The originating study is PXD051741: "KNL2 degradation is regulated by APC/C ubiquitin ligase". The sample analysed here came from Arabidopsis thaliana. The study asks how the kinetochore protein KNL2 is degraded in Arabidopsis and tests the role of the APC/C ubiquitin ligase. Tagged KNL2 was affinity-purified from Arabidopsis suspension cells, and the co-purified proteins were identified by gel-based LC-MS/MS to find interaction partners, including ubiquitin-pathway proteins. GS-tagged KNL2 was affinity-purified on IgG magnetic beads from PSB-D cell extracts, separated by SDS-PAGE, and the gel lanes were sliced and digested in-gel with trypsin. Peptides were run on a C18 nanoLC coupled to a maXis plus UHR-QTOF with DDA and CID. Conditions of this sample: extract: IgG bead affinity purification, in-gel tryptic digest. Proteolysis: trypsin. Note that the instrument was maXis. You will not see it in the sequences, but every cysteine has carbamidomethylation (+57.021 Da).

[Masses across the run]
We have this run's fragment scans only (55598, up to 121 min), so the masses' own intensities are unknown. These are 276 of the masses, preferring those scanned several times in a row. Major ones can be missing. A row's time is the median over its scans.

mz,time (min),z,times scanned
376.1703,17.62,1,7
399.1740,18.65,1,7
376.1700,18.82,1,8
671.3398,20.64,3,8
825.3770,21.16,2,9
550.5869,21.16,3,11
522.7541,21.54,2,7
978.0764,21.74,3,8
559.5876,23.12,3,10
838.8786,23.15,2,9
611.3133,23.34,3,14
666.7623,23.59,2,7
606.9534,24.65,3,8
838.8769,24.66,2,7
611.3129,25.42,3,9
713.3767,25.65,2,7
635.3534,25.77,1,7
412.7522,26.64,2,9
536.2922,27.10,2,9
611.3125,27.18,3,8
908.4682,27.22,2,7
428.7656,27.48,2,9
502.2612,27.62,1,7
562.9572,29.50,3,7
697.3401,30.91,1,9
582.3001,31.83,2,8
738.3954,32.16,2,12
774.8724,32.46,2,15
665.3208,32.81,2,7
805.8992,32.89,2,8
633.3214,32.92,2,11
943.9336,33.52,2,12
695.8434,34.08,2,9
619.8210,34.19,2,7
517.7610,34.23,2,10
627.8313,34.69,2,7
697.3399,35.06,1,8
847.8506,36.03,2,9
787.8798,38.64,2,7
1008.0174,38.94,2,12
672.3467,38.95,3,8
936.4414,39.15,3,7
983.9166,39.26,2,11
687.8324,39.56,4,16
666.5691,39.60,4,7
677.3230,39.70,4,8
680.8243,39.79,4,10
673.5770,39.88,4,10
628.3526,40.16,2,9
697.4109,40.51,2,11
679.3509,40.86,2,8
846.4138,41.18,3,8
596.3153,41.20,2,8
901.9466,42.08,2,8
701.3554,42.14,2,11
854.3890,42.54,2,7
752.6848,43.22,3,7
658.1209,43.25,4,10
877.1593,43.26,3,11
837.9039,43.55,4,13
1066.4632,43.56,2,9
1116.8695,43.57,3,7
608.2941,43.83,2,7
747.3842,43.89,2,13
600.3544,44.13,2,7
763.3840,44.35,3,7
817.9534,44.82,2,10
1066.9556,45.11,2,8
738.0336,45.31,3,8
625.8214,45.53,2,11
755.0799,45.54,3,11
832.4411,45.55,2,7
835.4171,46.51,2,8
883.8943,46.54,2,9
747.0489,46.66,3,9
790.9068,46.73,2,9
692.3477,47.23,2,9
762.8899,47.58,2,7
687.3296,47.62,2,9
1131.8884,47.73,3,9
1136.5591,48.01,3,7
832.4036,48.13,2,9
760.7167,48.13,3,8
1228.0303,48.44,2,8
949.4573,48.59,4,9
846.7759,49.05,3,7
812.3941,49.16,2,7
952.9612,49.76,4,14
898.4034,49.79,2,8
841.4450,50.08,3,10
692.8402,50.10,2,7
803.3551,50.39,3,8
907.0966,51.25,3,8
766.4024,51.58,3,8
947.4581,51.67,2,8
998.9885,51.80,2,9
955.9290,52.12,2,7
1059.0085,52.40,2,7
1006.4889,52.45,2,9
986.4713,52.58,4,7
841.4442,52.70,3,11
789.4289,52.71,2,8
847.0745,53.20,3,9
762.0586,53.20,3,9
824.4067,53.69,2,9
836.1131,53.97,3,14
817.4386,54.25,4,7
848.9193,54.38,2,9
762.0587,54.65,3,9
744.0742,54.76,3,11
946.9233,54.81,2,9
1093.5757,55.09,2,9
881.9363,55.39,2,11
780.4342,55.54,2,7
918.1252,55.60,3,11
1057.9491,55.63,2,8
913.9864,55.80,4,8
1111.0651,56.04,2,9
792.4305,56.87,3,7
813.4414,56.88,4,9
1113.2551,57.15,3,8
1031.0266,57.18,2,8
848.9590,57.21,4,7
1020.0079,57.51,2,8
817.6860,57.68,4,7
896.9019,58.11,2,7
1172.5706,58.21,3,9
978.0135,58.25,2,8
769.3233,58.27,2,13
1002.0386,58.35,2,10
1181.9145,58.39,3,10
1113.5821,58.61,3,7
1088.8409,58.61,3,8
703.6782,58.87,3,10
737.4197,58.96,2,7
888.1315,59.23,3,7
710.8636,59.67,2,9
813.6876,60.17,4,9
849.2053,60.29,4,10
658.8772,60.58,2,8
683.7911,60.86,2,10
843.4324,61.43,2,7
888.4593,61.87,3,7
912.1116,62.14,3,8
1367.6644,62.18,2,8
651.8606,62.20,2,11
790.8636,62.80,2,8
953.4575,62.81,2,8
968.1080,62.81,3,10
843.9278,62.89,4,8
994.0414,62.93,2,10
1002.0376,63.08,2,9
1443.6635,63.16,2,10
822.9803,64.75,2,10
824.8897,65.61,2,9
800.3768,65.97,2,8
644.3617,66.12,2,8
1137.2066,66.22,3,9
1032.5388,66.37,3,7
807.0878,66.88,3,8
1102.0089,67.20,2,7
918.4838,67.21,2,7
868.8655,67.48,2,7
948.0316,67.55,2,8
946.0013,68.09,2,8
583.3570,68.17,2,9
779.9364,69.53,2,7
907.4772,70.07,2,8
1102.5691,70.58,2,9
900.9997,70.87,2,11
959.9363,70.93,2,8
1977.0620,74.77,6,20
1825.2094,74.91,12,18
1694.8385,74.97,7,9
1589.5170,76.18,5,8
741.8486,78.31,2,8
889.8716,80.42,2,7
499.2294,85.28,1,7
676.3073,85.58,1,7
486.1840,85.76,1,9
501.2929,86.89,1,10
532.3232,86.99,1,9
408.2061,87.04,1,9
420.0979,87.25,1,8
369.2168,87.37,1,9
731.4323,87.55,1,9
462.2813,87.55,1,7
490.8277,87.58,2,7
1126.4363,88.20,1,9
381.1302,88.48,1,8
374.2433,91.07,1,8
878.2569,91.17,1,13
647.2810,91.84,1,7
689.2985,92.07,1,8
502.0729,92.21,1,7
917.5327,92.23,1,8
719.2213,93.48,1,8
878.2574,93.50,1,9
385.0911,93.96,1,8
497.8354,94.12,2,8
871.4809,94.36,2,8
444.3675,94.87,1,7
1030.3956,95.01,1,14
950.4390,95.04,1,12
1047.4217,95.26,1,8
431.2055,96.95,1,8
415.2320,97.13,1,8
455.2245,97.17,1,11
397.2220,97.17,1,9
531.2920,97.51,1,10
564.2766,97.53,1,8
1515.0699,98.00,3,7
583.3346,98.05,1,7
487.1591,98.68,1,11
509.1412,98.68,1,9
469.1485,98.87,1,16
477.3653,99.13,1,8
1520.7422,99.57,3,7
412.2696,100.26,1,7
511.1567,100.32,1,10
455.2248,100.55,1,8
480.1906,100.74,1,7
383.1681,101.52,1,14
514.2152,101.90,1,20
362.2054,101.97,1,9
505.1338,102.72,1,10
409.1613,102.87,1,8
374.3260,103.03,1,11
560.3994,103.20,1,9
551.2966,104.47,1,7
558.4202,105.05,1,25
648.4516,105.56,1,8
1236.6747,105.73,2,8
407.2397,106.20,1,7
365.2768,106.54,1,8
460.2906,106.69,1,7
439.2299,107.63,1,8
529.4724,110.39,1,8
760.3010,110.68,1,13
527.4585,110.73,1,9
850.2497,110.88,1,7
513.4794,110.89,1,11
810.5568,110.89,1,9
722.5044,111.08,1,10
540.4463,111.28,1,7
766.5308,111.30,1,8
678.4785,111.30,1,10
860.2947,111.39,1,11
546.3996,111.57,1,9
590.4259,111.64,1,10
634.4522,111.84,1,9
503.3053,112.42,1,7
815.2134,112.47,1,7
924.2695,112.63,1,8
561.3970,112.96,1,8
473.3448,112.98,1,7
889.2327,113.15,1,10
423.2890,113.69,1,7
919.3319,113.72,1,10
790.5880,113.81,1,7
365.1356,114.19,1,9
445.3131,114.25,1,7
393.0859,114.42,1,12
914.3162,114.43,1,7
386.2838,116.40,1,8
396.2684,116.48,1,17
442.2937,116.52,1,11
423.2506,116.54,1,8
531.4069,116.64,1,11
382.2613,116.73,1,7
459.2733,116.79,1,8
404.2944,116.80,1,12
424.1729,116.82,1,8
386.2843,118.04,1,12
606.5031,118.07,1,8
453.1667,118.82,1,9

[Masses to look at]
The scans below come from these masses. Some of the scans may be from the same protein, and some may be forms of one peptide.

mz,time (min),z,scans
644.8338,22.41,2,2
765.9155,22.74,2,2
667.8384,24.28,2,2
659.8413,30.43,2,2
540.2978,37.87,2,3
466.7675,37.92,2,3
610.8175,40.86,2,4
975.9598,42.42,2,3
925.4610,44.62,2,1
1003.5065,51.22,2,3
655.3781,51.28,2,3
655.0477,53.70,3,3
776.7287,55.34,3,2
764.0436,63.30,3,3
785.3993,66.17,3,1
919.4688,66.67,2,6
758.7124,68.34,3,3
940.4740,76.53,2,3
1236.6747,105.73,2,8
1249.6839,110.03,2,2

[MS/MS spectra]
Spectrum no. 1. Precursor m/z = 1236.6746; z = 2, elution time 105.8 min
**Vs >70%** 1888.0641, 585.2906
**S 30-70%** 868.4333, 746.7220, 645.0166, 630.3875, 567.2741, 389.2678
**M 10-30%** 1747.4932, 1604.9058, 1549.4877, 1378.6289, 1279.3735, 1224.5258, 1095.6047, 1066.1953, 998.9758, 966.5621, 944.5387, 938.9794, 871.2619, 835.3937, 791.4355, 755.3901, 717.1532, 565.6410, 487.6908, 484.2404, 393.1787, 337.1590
Putative peptide: ELNIDPSVILTYLEELEQLLK 0.60; or something unlisted 0.40
Protein: Aspartokinase 1, chloroplastic (AK1, Q9LYU8), if the peptide is right
What each peak is:
- 567.2741: b5-H2O+
- 585.2906: b5+
- 630.3875: y5+
- 868.4333: b8+
- 944.5387: y16++
- 1604.9058: y13+
- 1888.0641: y16+

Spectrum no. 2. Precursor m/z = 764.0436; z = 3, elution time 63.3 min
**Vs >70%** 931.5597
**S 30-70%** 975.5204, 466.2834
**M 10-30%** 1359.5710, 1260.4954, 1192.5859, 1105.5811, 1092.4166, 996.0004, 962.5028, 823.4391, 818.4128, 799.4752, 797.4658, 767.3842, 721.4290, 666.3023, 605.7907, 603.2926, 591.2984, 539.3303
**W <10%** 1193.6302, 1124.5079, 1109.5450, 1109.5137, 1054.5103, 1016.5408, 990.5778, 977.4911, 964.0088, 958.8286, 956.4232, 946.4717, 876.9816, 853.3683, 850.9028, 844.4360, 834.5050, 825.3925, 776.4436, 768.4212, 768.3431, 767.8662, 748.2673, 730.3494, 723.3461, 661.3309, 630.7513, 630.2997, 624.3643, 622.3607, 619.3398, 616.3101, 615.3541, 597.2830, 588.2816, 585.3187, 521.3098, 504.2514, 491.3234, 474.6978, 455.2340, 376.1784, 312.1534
Putative peptide: LYDDWM[Oxidation]HDPAVPIVTGFLGK 0.90
Protein: Aspartokinase 1, chloroplastic (AK1, Q9LYU8)
What each peak is:
- 466.2834: y9++
- 521.3098: y5+
- 615.3541: int(PIVTGF)
- 622.3607: y6+
- 630.7513: b10++
- 721.4290: y7+
- 834.5050: y8+
- 931.5597: y9+
- 1092.4166: b8+
- 1260.4954: b10+
- 1359.5710: b11+

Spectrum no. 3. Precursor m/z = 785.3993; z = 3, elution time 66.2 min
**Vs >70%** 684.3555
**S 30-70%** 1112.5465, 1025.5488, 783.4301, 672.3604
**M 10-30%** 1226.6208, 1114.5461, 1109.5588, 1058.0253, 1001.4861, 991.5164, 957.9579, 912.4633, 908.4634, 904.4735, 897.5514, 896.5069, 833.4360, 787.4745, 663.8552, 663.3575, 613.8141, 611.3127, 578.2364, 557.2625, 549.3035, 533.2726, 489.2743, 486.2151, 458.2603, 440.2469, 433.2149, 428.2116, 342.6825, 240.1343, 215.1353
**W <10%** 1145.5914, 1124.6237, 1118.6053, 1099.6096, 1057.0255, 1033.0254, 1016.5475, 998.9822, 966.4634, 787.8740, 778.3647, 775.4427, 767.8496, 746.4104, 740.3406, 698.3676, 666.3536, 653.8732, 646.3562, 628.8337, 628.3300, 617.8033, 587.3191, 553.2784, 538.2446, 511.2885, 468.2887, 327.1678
Putative peptide: [Delta:H(2)C(2)]-VNISFIVNEAEAEGCVQALHK 0.35; or something unlisted 0.65
Protein: Aspartokinase 1, chloroplastic (AK1, Q9LYU8), if the peptide is right
What each peak is:
- 240.1343: b2+
- 440.2469: b4+
- 468.2887: y4+
- 587.3191: b5+
- 778.3647: y14++
- 912.4633: y8+
- 957.9579: y17++
- 1001.4861: y18++
- 1025.5488: b9-NH3+
- 1058.0253: y19++
- 1112.5465: y10+

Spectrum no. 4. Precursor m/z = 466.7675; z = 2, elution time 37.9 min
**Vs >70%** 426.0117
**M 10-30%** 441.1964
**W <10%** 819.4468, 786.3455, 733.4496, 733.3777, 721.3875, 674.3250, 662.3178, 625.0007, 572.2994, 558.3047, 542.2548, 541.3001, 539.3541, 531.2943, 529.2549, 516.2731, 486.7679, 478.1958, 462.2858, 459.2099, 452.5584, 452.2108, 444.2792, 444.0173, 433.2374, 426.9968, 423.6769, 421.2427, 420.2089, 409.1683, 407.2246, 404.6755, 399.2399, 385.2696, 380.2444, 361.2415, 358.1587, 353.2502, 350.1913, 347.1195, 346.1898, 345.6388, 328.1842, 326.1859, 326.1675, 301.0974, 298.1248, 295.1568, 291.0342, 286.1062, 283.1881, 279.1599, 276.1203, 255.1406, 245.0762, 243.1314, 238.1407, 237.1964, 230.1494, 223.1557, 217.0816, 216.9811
Putative peptide: EEVTLLTK 0.70; or something unlisted 0.30
Protein: Uncharacterized protein (C24_LOCUS15278, A0A5S9XL81), if the peptide is right
What each peak is:
- 230.1494: y2-H2O+
- 358.1587: b3+
- 361.2415: y3+
- 441.1964: b4-H2O+
- 459.2099: b4+
- 572.2994: b5+

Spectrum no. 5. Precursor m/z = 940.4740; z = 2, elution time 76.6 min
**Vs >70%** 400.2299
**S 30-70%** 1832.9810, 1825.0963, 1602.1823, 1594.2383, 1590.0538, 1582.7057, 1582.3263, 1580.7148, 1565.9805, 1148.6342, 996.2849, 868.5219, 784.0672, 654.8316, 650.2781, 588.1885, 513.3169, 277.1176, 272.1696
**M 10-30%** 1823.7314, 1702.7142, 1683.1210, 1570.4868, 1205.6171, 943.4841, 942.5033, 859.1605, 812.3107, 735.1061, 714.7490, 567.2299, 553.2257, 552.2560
Putative peptide: [Acetyl]-SFFESGDLSELLIQPR 0.35; or something unlisted 0.65
Protein: Aspartokinase 1, chloroplastic (AK1, Q9LYU8), if the peptide is right
What each peak is:
- 272.1696: y2+
- 277.1176: b2+
- 400.2299: y3+
- 513.3169: y4+
- 553.2257: b4+
- 812.3107: b7+
- 868.5219: y7+

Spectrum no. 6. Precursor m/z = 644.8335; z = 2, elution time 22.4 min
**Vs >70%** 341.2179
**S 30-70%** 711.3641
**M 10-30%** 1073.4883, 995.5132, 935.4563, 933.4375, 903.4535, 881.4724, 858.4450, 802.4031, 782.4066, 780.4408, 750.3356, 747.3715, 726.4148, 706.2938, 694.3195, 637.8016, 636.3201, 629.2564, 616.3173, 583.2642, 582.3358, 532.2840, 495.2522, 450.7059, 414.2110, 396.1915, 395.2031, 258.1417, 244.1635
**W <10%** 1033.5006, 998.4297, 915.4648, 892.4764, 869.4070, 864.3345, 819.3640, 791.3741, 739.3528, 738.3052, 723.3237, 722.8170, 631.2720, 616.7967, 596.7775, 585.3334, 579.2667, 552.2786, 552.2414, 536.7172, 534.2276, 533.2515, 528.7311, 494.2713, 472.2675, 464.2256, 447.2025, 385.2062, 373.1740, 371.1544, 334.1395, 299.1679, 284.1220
Putative peptide: none found

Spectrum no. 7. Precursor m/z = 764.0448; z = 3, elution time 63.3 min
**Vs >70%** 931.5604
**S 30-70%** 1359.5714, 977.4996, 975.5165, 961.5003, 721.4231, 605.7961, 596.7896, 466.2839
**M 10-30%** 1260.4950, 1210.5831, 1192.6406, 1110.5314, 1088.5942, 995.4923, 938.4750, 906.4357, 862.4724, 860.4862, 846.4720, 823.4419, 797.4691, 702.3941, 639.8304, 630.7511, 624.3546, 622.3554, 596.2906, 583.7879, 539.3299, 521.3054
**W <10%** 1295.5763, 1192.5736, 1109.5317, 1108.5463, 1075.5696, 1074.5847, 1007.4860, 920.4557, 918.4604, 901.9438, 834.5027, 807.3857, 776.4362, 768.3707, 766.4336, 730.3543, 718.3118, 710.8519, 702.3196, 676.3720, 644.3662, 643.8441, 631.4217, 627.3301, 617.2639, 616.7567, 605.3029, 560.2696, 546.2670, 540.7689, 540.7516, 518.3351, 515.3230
Same precursor as scan 2 and at about the same time. Shared peaks include scan 2's b10++, b11+, y5+, y6+, y7+, y8+, y9+ and y9++.
Putative peptide: LYDDWM[Oxidation]HDPAVPIVTGFLGK 0.90
Protein: Aspartokinase 1, chloroplastic (AK1, Q9LYU8)
What each peak is:
- 466.2839: y9++
- 521.3054: y5+
- 622.3554: y6+
- 630.7511: b10++
- 721.4231: y7+
- 834.5027: y8+
- 931.5604: y9+
- 1007.4860: y18++
- 1260.4950: b10+
- 1359.5714: b11+

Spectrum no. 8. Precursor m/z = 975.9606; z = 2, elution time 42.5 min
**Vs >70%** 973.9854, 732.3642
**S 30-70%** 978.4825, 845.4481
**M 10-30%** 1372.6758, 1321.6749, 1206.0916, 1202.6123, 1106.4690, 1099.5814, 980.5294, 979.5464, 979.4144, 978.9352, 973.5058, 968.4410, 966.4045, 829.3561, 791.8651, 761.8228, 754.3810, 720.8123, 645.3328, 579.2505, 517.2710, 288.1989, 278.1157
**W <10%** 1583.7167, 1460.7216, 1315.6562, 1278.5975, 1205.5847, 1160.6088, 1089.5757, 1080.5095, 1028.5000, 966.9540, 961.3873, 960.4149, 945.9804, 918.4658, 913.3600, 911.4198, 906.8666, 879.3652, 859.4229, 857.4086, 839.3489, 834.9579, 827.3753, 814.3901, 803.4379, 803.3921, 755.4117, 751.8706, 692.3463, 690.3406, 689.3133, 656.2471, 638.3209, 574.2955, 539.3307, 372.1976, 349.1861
Putative peptide: GEASFSGNDLQISQNDLR 0.90
Protein: hypothetical protein (AT9943_LOCUS5114, A0A7G2E5D7)
What each peak is:
- 288.1989: y2+
- 517.2710: y4+
- 645.3328: y5+
- 732.3642: y6+
- 845.4481: y7+
- 960.4149: b10-H2O+
- 961.3873: b10-NH3+
- 966.9540: prec-H2O++
- 973.5058: y8+
- 1106.4690: b11+
- 1315.6562: y11+
- 1372.6758: y12+

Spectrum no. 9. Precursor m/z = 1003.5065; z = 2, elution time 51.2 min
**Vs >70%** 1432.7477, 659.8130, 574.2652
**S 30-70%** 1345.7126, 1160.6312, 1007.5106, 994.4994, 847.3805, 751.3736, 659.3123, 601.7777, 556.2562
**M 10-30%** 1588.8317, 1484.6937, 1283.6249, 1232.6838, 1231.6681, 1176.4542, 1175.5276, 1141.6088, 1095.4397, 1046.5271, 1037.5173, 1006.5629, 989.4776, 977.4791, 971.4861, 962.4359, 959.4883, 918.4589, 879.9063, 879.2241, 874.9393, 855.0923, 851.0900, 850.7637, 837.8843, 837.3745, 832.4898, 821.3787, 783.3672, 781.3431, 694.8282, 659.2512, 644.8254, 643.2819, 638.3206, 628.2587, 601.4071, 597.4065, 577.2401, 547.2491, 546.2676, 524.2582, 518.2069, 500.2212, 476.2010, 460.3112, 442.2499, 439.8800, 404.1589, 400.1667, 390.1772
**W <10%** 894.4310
Putative peptide: AVSCGVSNASEIEELSIIK 0.99
Protein: Aspartokinase 1, chloroplastic (AK1, Q9LYU8)
What each peak is:
- 400.1667: b4-H2O+
- 404.1589: int(VSCG)
- 460.3112: y4+
- 546.2676: a6+
- 556.2562: b6-H2O+
- 574.2652: b6+
- 643.2819: b7-H2O+
- 874.9393: y16++
- 918.4589: y17++
- 959.4883: y18-NH3++
- 994.4994: prec-H2O++
- 1160.6312: y10+
- 1175.5276: b12+
- 1231.6681: y11+
- 1345.7126: y12+
- 1432.7477: y13+
- 1588.8317: y15+

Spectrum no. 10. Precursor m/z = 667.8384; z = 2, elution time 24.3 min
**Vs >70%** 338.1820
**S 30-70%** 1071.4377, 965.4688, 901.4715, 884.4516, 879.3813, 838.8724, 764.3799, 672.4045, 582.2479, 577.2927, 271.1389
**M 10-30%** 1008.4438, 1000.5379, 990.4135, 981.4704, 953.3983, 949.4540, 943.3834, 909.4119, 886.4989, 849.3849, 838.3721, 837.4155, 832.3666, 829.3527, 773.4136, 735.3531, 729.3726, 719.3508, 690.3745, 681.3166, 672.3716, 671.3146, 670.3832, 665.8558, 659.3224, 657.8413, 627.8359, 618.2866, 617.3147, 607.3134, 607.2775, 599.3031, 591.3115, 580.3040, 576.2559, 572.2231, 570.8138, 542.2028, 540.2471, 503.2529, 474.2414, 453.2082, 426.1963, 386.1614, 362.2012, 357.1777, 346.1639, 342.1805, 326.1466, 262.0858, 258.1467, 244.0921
Putative peptide: GVNVQM[Oxidation]ISQGASK 0.99
Protein: Aspartokinase 1, chloroplastic (AK1, Q9LYU8) (or a close relative)
What each peak is:
- 271.1389: b3+
- 362.2012: y4+
- 577.2927: y6+
- 659.3224: prec-NH3++
- 672.3716: y7-H2O+
- 690.3745: y7+
- 773.4136: y8-CH4SO+
- 837.4155: y8+
- 901.4715: y9-CH4SO+
- 965.4688: y9+
- 1000.5379: y10-CH4SO+
Further peaks fit a co-eluting peptide: NM[Oxidation]QDM[Oxidation]VEDYR (2+), giving b2+ 262.0858, y2+ 338.1820, y3+ 453.2082, y4+ 582.2479, y5+ 681.3166, y7+ 943.3834, y8+ 1071.4377

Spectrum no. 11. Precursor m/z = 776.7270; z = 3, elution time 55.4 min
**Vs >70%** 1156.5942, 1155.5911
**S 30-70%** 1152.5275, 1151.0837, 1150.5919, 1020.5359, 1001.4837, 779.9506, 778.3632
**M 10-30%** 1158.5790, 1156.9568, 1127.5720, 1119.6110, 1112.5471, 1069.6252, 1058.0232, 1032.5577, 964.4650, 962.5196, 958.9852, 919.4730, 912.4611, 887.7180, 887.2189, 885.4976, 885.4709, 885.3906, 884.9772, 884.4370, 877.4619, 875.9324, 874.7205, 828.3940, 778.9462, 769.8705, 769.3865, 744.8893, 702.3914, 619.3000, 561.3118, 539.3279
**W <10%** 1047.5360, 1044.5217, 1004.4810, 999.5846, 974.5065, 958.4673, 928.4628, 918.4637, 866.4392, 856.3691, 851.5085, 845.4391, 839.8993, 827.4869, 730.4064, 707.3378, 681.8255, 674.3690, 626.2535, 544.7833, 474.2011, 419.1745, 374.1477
Putative peptide: VNISFIVNEAEAEGCVQALHK 0.90
Protein: Aspartokinase 1, chloroplastic (AK1, Q9LYU8)
What each peak is:
- 561.3118: b5+
- 778.3632: y14++
- 875.9324: y16-NH3++
- 884.4370: y16++
- 912.4611: y8+
- 1001.4837: y18++
- 1058.0232: y19++
- 1112.5471: y10+

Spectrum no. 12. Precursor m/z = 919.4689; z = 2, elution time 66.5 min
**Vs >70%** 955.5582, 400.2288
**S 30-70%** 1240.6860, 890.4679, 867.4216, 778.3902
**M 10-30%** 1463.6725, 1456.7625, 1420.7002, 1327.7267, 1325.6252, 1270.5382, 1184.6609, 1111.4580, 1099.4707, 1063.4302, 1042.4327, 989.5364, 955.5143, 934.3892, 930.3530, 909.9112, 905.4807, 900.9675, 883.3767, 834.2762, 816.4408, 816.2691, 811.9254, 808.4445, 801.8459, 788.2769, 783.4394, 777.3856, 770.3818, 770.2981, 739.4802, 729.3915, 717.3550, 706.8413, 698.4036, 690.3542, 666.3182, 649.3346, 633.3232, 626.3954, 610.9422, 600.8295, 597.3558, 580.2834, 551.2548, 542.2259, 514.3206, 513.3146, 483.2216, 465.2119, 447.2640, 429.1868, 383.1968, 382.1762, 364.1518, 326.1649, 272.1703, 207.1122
Putative peptide: SFFESGDLSELLIQPR 0.99
Protein: Aspartokinase 1, chloroplastic (AK1, Q9LYU8)
What each peak is:
- 207.1122: a2+
- 272.1703: y2+
- 364.1518: int(FES)
- 382.1762: b3+
- 400.2288: y3+
- 513.3146: y4+
- 626.3954: y5+
- 739.4802: y6+
- 770.2981: b7+
- 883.3767: b8+
- 955.5582: y8+
- 1099.4707: b10+
- 1240.6860: y11+
- 1325.6252: b12+
- 1327.7267: y12+
- 1420.7002: b13-H2O+
- 1456.7625: y13+

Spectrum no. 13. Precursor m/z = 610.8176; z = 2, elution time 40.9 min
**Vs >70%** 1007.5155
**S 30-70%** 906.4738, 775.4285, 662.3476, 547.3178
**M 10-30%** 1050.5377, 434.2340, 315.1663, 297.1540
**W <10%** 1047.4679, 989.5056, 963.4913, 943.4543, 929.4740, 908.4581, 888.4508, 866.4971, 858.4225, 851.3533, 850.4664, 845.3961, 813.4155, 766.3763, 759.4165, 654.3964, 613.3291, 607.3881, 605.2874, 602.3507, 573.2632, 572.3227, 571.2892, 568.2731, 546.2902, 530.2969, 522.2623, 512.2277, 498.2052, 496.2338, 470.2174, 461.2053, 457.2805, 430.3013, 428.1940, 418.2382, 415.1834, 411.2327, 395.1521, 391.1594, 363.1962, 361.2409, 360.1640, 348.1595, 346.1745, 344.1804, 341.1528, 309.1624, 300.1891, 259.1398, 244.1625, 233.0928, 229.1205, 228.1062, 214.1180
Putative peptide: NVTMLDIASTR 0.99
Protein: Aspartokinase 1, chloroplastic (AK1, Q9LYU8) (or a close relative)
What each peak is:
- 214.1180: b2+
- 233.0928: int(TM)
- 259.1398: y2-NH3+
- 297.1540: b3-H2O+
- 315.1663: b3+
- 346.1745: y3-NH3+
- 363.1962: y3+
- 428.1940: b4-H2O+
- 434.2340: y4+
- 461.2053: int(TMLD)
- 530.2969: y5-NH3+
- 547.3178: y5+
- 662.3476: y6+
- 775.4285: y7+
- 888.4508: y8-H2O+
- 906.4738: y8+
- 989.5056: y9-H2O+
- 1007.5155: y9+

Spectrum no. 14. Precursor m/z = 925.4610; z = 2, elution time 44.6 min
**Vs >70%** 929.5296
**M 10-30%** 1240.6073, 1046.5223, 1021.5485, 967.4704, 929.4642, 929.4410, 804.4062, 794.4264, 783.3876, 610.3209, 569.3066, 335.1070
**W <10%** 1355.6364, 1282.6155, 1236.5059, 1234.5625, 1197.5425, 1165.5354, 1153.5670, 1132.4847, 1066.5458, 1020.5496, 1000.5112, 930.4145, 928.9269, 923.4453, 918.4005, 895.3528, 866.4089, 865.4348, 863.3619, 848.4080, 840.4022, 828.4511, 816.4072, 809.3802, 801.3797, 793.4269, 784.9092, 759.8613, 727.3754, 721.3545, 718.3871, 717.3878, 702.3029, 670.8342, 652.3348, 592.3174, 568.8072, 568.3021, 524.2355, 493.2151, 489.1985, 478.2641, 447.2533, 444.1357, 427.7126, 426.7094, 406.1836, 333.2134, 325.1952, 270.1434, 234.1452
Putative peptide: LGNPLDSSVYGGEEVVSK 0.99
Protein: hypothetical protein (AT9943_LOCUS5114, A0A7G2E5D7)
What each peak is:
- 234.1452: y2+
- 333.2134: y3+
- 478.2641: b5-NH3+
- 592.3174: b6-H2O+
- 610.3209: b6+
- 783.3876: y15++
- 804.4062: y8+
- 840.4022: y16++
- 865.4348: b9-H2O+
- 967.4704: y9+
- 1046.5223: b10+
- 1066.5458: y10+
- 1153.5670: y11+
- 1240.6073: y12+
- 1355.6364: y13+

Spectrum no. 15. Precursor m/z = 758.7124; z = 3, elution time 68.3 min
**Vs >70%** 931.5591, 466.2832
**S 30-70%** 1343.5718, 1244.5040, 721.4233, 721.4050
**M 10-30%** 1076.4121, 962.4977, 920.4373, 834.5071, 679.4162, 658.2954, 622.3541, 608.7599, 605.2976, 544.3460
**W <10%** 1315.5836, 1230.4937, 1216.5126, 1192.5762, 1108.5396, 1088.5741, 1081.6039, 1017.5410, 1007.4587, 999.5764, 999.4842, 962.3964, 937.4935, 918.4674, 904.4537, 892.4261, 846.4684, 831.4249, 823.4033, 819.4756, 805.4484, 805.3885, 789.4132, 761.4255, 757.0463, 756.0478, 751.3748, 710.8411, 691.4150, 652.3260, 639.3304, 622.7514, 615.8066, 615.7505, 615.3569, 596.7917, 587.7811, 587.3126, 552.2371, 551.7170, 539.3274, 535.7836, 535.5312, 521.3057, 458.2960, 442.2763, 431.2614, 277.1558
Against scan 2, this peptide measures about 15.99 Da lighter. Recurring here: that scan's y5+, y6+, y7+, y8+, y9+ and y9++. Moved by the same mass, divided by the ion's charge: scan 2's b8+ to 1076.4121, b10+ to 1244.5040, b10++ to 622.7514, b11+ to 1343.5718.
Putative peptide: LYDDWMHDPAVPIVTGFLGK 0.90
Protein: Aspartokinase 1, chloroplastic (AK1, Q9LYU8)
What each peak is:
- 277.1558: b2+
- 466.2832: y9++
- 521.3057: y5+
- 622.3541: y6+
- 622.7514: b10++
- 721.4233: y7+
- 834.5071: y8+
- 931.5591: y9+
- 999.4842: y18++
- 1076.4121: b8+
- 1216.5126: a10+
- 1244.5040: b10+
- 1315.5836: a11+
- 1343.5718: b11+

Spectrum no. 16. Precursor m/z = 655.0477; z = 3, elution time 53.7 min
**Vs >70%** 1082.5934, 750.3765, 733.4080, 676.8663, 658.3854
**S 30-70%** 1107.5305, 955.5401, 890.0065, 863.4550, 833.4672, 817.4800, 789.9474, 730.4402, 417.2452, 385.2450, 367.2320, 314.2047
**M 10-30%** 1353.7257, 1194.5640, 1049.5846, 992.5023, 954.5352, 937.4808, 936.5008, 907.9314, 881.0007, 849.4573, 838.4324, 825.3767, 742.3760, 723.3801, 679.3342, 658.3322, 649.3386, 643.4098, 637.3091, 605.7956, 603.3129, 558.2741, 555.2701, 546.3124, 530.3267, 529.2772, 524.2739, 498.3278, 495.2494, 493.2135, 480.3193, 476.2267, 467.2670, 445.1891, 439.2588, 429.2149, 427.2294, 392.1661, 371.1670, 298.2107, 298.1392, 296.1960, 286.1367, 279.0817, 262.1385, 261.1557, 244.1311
Putative peptide: AIISLIGNVQHSSLILER 0.99
Protein: Aspartokinase 1, chloroplastic (AK1, Q9LYU8)
What each peak is:
- 296.1960: int(IIS-H2O)
- 298.2107: b3+
- 314.2047: int(IIS)
- 367.2320: b4-H2O+
- 385.2450: b4+
- 417.2452: y3+
- 480.3193: b5-H2O+
- 498.3278: b5+
- 530.3267: y4+
- 643.4098: y5+
- 676.8663: y12++
- 730.4402: y6+
- 733.4080: y13++
- 789.9474: y14++
- 817.4800: y7+
- 833.4672: y15++
- 881.0007: y16-H2O++
- 890.0065: y16++
- 954.5352: y8+
- 1082.5934: y9+

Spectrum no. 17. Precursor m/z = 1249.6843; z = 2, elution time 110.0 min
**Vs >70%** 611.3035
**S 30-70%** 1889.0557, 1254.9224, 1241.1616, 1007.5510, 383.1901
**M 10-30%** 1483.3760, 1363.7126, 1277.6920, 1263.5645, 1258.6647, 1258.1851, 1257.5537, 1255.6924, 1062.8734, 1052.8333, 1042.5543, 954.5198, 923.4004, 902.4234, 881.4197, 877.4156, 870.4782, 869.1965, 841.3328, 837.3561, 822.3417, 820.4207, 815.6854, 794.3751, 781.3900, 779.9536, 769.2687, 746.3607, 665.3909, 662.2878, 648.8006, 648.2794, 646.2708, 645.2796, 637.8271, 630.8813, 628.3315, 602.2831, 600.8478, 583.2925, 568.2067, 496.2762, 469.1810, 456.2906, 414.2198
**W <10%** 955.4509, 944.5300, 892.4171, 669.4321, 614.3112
Putative peptide: [Delta:H(2)C(2)]-ELNIDPSVILTYLEELEQLLK 0.40; or something unlisted 0.60
Protein: Aspartokinase 1, chloroplastic (AK1, Q9LYU8), if the peptide is right
What each peak is:
- 383.1901: b3+
- 496.2762: b4+
- 611.3035: b5+
- 877.4156: b8-NH3+
- 944.5300: y16++
- 1007.5510: b9+
- 1241.1616: prec-NH3++
- 1277.6920: y10+

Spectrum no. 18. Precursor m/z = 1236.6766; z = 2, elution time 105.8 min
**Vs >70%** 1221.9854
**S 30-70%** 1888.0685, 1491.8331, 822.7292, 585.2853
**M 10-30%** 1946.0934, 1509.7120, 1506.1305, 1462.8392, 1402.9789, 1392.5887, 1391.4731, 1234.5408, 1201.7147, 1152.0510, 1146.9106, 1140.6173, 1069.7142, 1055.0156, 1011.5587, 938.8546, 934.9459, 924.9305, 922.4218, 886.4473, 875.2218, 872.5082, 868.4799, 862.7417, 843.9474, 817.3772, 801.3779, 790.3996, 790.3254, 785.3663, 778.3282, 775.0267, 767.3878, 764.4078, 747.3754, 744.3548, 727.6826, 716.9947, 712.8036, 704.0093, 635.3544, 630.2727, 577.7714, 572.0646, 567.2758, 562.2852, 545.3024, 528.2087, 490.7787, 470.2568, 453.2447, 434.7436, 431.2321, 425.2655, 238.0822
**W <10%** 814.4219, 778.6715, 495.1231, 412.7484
Putative peptide: ELNIDPSVILTYLEELEQLLK 0.60; or something unlisted 0.40
Protein: Aspartokinase 1, chloroplastic (AK1, Q9LYU8), if the peptide is right
What each peak is:
- 470.2568: b4+
- 567.2758: b5-H2O+
- 585.2853: b5+
- 872.5082: y7+
- 1491.8331: y12+
- 1888.0685: y16+

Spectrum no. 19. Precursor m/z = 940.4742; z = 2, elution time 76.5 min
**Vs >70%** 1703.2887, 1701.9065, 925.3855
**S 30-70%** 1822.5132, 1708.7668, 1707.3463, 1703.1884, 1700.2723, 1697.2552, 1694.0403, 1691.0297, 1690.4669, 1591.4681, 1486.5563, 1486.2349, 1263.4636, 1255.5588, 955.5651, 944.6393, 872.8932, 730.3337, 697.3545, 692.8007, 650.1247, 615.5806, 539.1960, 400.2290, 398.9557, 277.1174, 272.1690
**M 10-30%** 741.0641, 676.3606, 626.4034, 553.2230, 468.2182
Putative peptide: [Acetyl]-SFFESGDLSELLIQPR 0.40; or something unlisted 0.60
Protein: Aspartokinase 1, chloroplastic (AK1, Q9LYU8), if the peptide is right
What each peak is:
- 272.1690: y2+
- 277.1174: b2+
- 400.2290: y3+
- 553.2230: b4+
- 626.4034: y5+
- 925.3855: b8+
- 955.5651: y8+

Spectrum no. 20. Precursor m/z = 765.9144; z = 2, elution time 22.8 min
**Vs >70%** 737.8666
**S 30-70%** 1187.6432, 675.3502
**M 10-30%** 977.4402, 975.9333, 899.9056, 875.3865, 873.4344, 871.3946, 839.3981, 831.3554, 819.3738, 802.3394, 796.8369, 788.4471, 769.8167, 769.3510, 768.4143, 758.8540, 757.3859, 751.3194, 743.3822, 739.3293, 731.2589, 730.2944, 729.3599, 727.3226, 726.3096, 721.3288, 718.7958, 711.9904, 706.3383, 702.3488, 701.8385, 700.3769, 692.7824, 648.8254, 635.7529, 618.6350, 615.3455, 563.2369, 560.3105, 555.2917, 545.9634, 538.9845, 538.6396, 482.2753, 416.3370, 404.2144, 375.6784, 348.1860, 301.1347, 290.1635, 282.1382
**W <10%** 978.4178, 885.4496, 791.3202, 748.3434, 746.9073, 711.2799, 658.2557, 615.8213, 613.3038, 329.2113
Putative peptide: NTKPYLAQGPISNK 0.60; or something unlisted 0.40
Protein: Diacylglycerol kinase 3 (DGK3, Q8VZG1), if the peptide is right
What each peak is:
- 348.1860: y3+
- 615.3455: y6+
- 700.3769: b6-NH3+
- 1187.6432: y11+

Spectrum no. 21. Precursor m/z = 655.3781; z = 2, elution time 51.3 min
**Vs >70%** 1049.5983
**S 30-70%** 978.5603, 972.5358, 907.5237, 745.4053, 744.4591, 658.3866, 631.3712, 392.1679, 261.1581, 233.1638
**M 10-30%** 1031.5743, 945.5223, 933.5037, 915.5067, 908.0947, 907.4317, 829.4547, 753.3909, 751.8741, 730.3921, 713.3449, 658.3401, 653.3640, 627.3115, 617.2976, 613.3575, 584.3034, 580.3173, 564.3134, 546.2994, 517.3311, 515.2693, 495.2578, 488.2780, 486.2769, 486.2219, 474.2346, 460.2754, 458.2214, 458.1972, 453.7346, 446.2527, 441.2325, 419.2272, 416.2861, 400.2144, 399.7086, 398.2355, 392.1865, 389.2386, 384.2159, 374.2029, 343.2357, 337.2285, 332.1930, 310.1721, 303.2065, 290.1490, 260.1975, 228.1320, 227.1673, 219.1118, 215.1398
Putative peptide: IFAAYLNTIGVK 0.99
Protein: Aspartokinase 1, chloroplastic (AK1, Q9LYU8)
What each peak is:
- 233.1638: a2+
- 261.1581: b2+
- 290.1490: int(FAA)
- 303.2065: y3+
- 332.1930: b3+
- 416.2861: y4+
- 419.2272: int(AAYL)
- 517.3311: y5+
- 613.3575: y6-H2O+
- 631.3712: y6+
- 744.4591: y7+
- 907.5237: y8+
- 978.5603: y9+
- 1031.5743: y10-H2O+
- 1049.5983: y10+

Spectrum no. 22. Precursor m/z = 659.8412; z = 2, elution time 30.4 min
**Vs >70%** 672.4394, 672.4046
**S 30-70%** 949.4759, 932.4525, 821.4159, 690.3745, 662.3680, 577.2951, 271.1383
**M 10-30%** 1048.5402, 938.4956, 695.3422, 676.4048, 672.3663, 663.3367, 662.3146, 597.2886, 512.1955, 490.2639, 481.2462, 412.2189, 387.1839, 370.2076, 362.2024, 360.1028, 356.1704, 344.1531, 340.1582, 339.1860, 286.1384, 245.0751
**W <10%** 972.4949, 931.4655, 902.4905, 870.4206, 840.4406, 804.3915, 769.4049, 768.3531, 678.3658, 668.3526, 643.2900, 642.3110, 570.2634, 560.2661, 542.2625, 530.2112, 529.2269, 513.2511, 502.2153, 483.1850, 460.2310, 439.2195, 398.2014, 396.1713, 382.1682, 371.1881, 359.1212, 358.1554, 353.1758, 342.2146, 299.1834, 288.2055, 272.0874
Relative to scan 10, the neutral mass is about 15.99 Da lighter. The peaks in common include that scan's b3+, y4+, y6+ and y7+. Shifted by that mass: scan 10's y8+ to 821.4159, y9+ to 949.4759.
Putative peptide: GVNVQMISQGASK 0.99
Protein: Aspartokinase 1, chloroplastic (AK1, Q9LYU8) (or a close relative)
What each peak is:
- 271.1383: b3+
- 342.2146: a4+
- 344.1531: int(SQGA)
- 353.1758: b4-NH3+
- 362.2024: y4+
- 370.2076: b4+
- 481.2462: b5-NH3+
- 490.2639: y5+
- 560.2661: y6-NH3+
- 577.2951: y6+
- 672.3663: y7-H2O+
- 690.3745: y7+
- 804.3915: y8-NH3+
- 821.4159: y8+
- 931.4655: y9-H2O+
- 932.4525: y9-NH3+
- 949.4759: y9+
- 1048.5402: y10+

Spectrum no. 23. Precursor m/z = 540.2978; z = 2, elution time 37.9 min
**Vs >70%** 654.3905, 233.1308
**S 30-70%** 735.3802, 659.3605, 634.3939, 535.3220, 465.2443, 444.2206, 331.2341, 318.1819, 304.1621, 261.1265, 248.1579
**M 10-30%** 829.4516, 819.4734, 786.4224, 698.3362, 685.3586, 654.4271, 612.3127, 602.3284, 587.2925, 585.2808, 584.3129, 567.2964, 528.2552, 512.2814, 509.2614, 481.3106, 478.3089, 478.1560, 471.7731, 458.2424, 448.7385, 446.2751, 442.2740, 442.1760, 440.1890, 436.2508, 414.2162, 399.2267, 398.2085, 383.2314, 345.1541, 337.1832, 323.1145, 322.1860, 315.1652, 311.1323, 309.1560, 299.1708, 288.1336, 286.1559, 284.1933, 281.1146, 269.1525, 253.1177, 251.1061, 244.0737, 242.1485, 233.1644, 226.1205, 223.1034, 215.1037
Putative peptide: M[Oxidation]LGQVGFLAK 0.99
Protein: Aspartokinase 1, chloroplastic (AK1, Q9LYU8)
What each peak is:
- 233.1308: a2+
- 261.1265: b2+
- 299.1708: int(LGQ)
- 318.1819: int(GFL)
- 331.2341: y3+
- 478.3089: y4+
- 528.2552: b5-NH3+
- 535.3220: y5+
- 634.3939: y6+
- 819.4734: y8+

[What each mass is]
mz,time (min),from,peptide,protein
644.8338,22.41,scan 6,unassigned,-
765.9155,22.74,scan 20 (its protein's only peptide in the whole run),NTKPYLAQGPISNK (uncertain),"DGK3, if the peptide is right (rests on one peptide)"
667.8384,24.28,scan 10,GVNVQM[Oxidation]ISQGASK,AK1 (or a close relative)
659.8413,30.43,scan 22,GVNVQMISQGASK,AK1 (or a close relative)
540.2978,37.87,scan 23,M[Oxidation]LGQVGFLAK,AK1
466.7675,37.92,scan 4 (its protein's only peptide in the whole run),EEVTLLTK (uncertain),"Uncharacterized protein (A0A5S9XL81), if the peptide is right (rests on one peptide)"
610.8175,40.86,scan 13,NVTMLDIASTR,AK1 (or a close relative)
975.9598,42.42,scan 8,GEASFSGNDLQISQNDLR,hypothetical protein (A0A7G2E5D7)
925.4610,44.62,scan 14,LGNPLDSSVYGGEEVVSK,hypothetical protein (A0A7G2E5D7)
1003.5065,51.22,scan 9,AVSCGVSNASEIEELSIIK,AK1
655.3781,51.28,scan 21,IFAAYLNTIGVK,AK1
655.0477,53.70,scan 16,AIISLIGNVQHSSLILER,AK1
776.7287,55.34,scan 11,VNISFIVNEAEAEGCVQALHK,AK1
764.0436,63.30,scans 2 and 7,LYDDWM[Oxidation]HDPAVPIVTGFLGK,AK1
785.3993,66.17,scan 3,[Delta:H(2)C(2)]-VNISFIVNEAEAEGCVQALHK (only a guess),"AK1, if the peptide is right"
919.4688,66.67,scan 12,SFFESGDLSELLIQPR,AK1
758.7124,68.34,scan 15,LYDDWMHDPAVPIVTGFLGK,AK1
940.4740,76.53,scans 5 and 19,[Acetyl]-SFFESGDLSELLIQPR (only a guess),"AK1, if the peptide is right"
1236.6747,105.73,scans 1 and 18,ELNIDPSVILTYLEELEQLLK (uncertain),"AK1, if the peptide is right"
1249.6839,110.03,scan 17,[Delta:H(2)C(2)]-ELNIDPSVILTYLEELEQLLK (only a guess),"AK1, if the peptide is right"

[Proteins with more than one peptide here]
- Scans 2, 7, 9, 10, 11, 12, 13, 15, 16, 21, 22 and 23: 9 peptides of Aspartokinase 1, chloroplastic (AK1, Q9LYU8). These scans cover residues 139-157, 213-224, 258-277, 399-419, 480-497 and 506-555 of its 569 residues. 2 of the peptides could also come from a close relative. Scans 1, 3, 5, 17, 18 and 19 may belong here too.
- Scans 8 and 14: 2 peptides of hypothetical protein (AT9943_LOCUS5114, A0A7G2E5D7). These scans cover residues 47-64 and 68-85 of its 557 residues.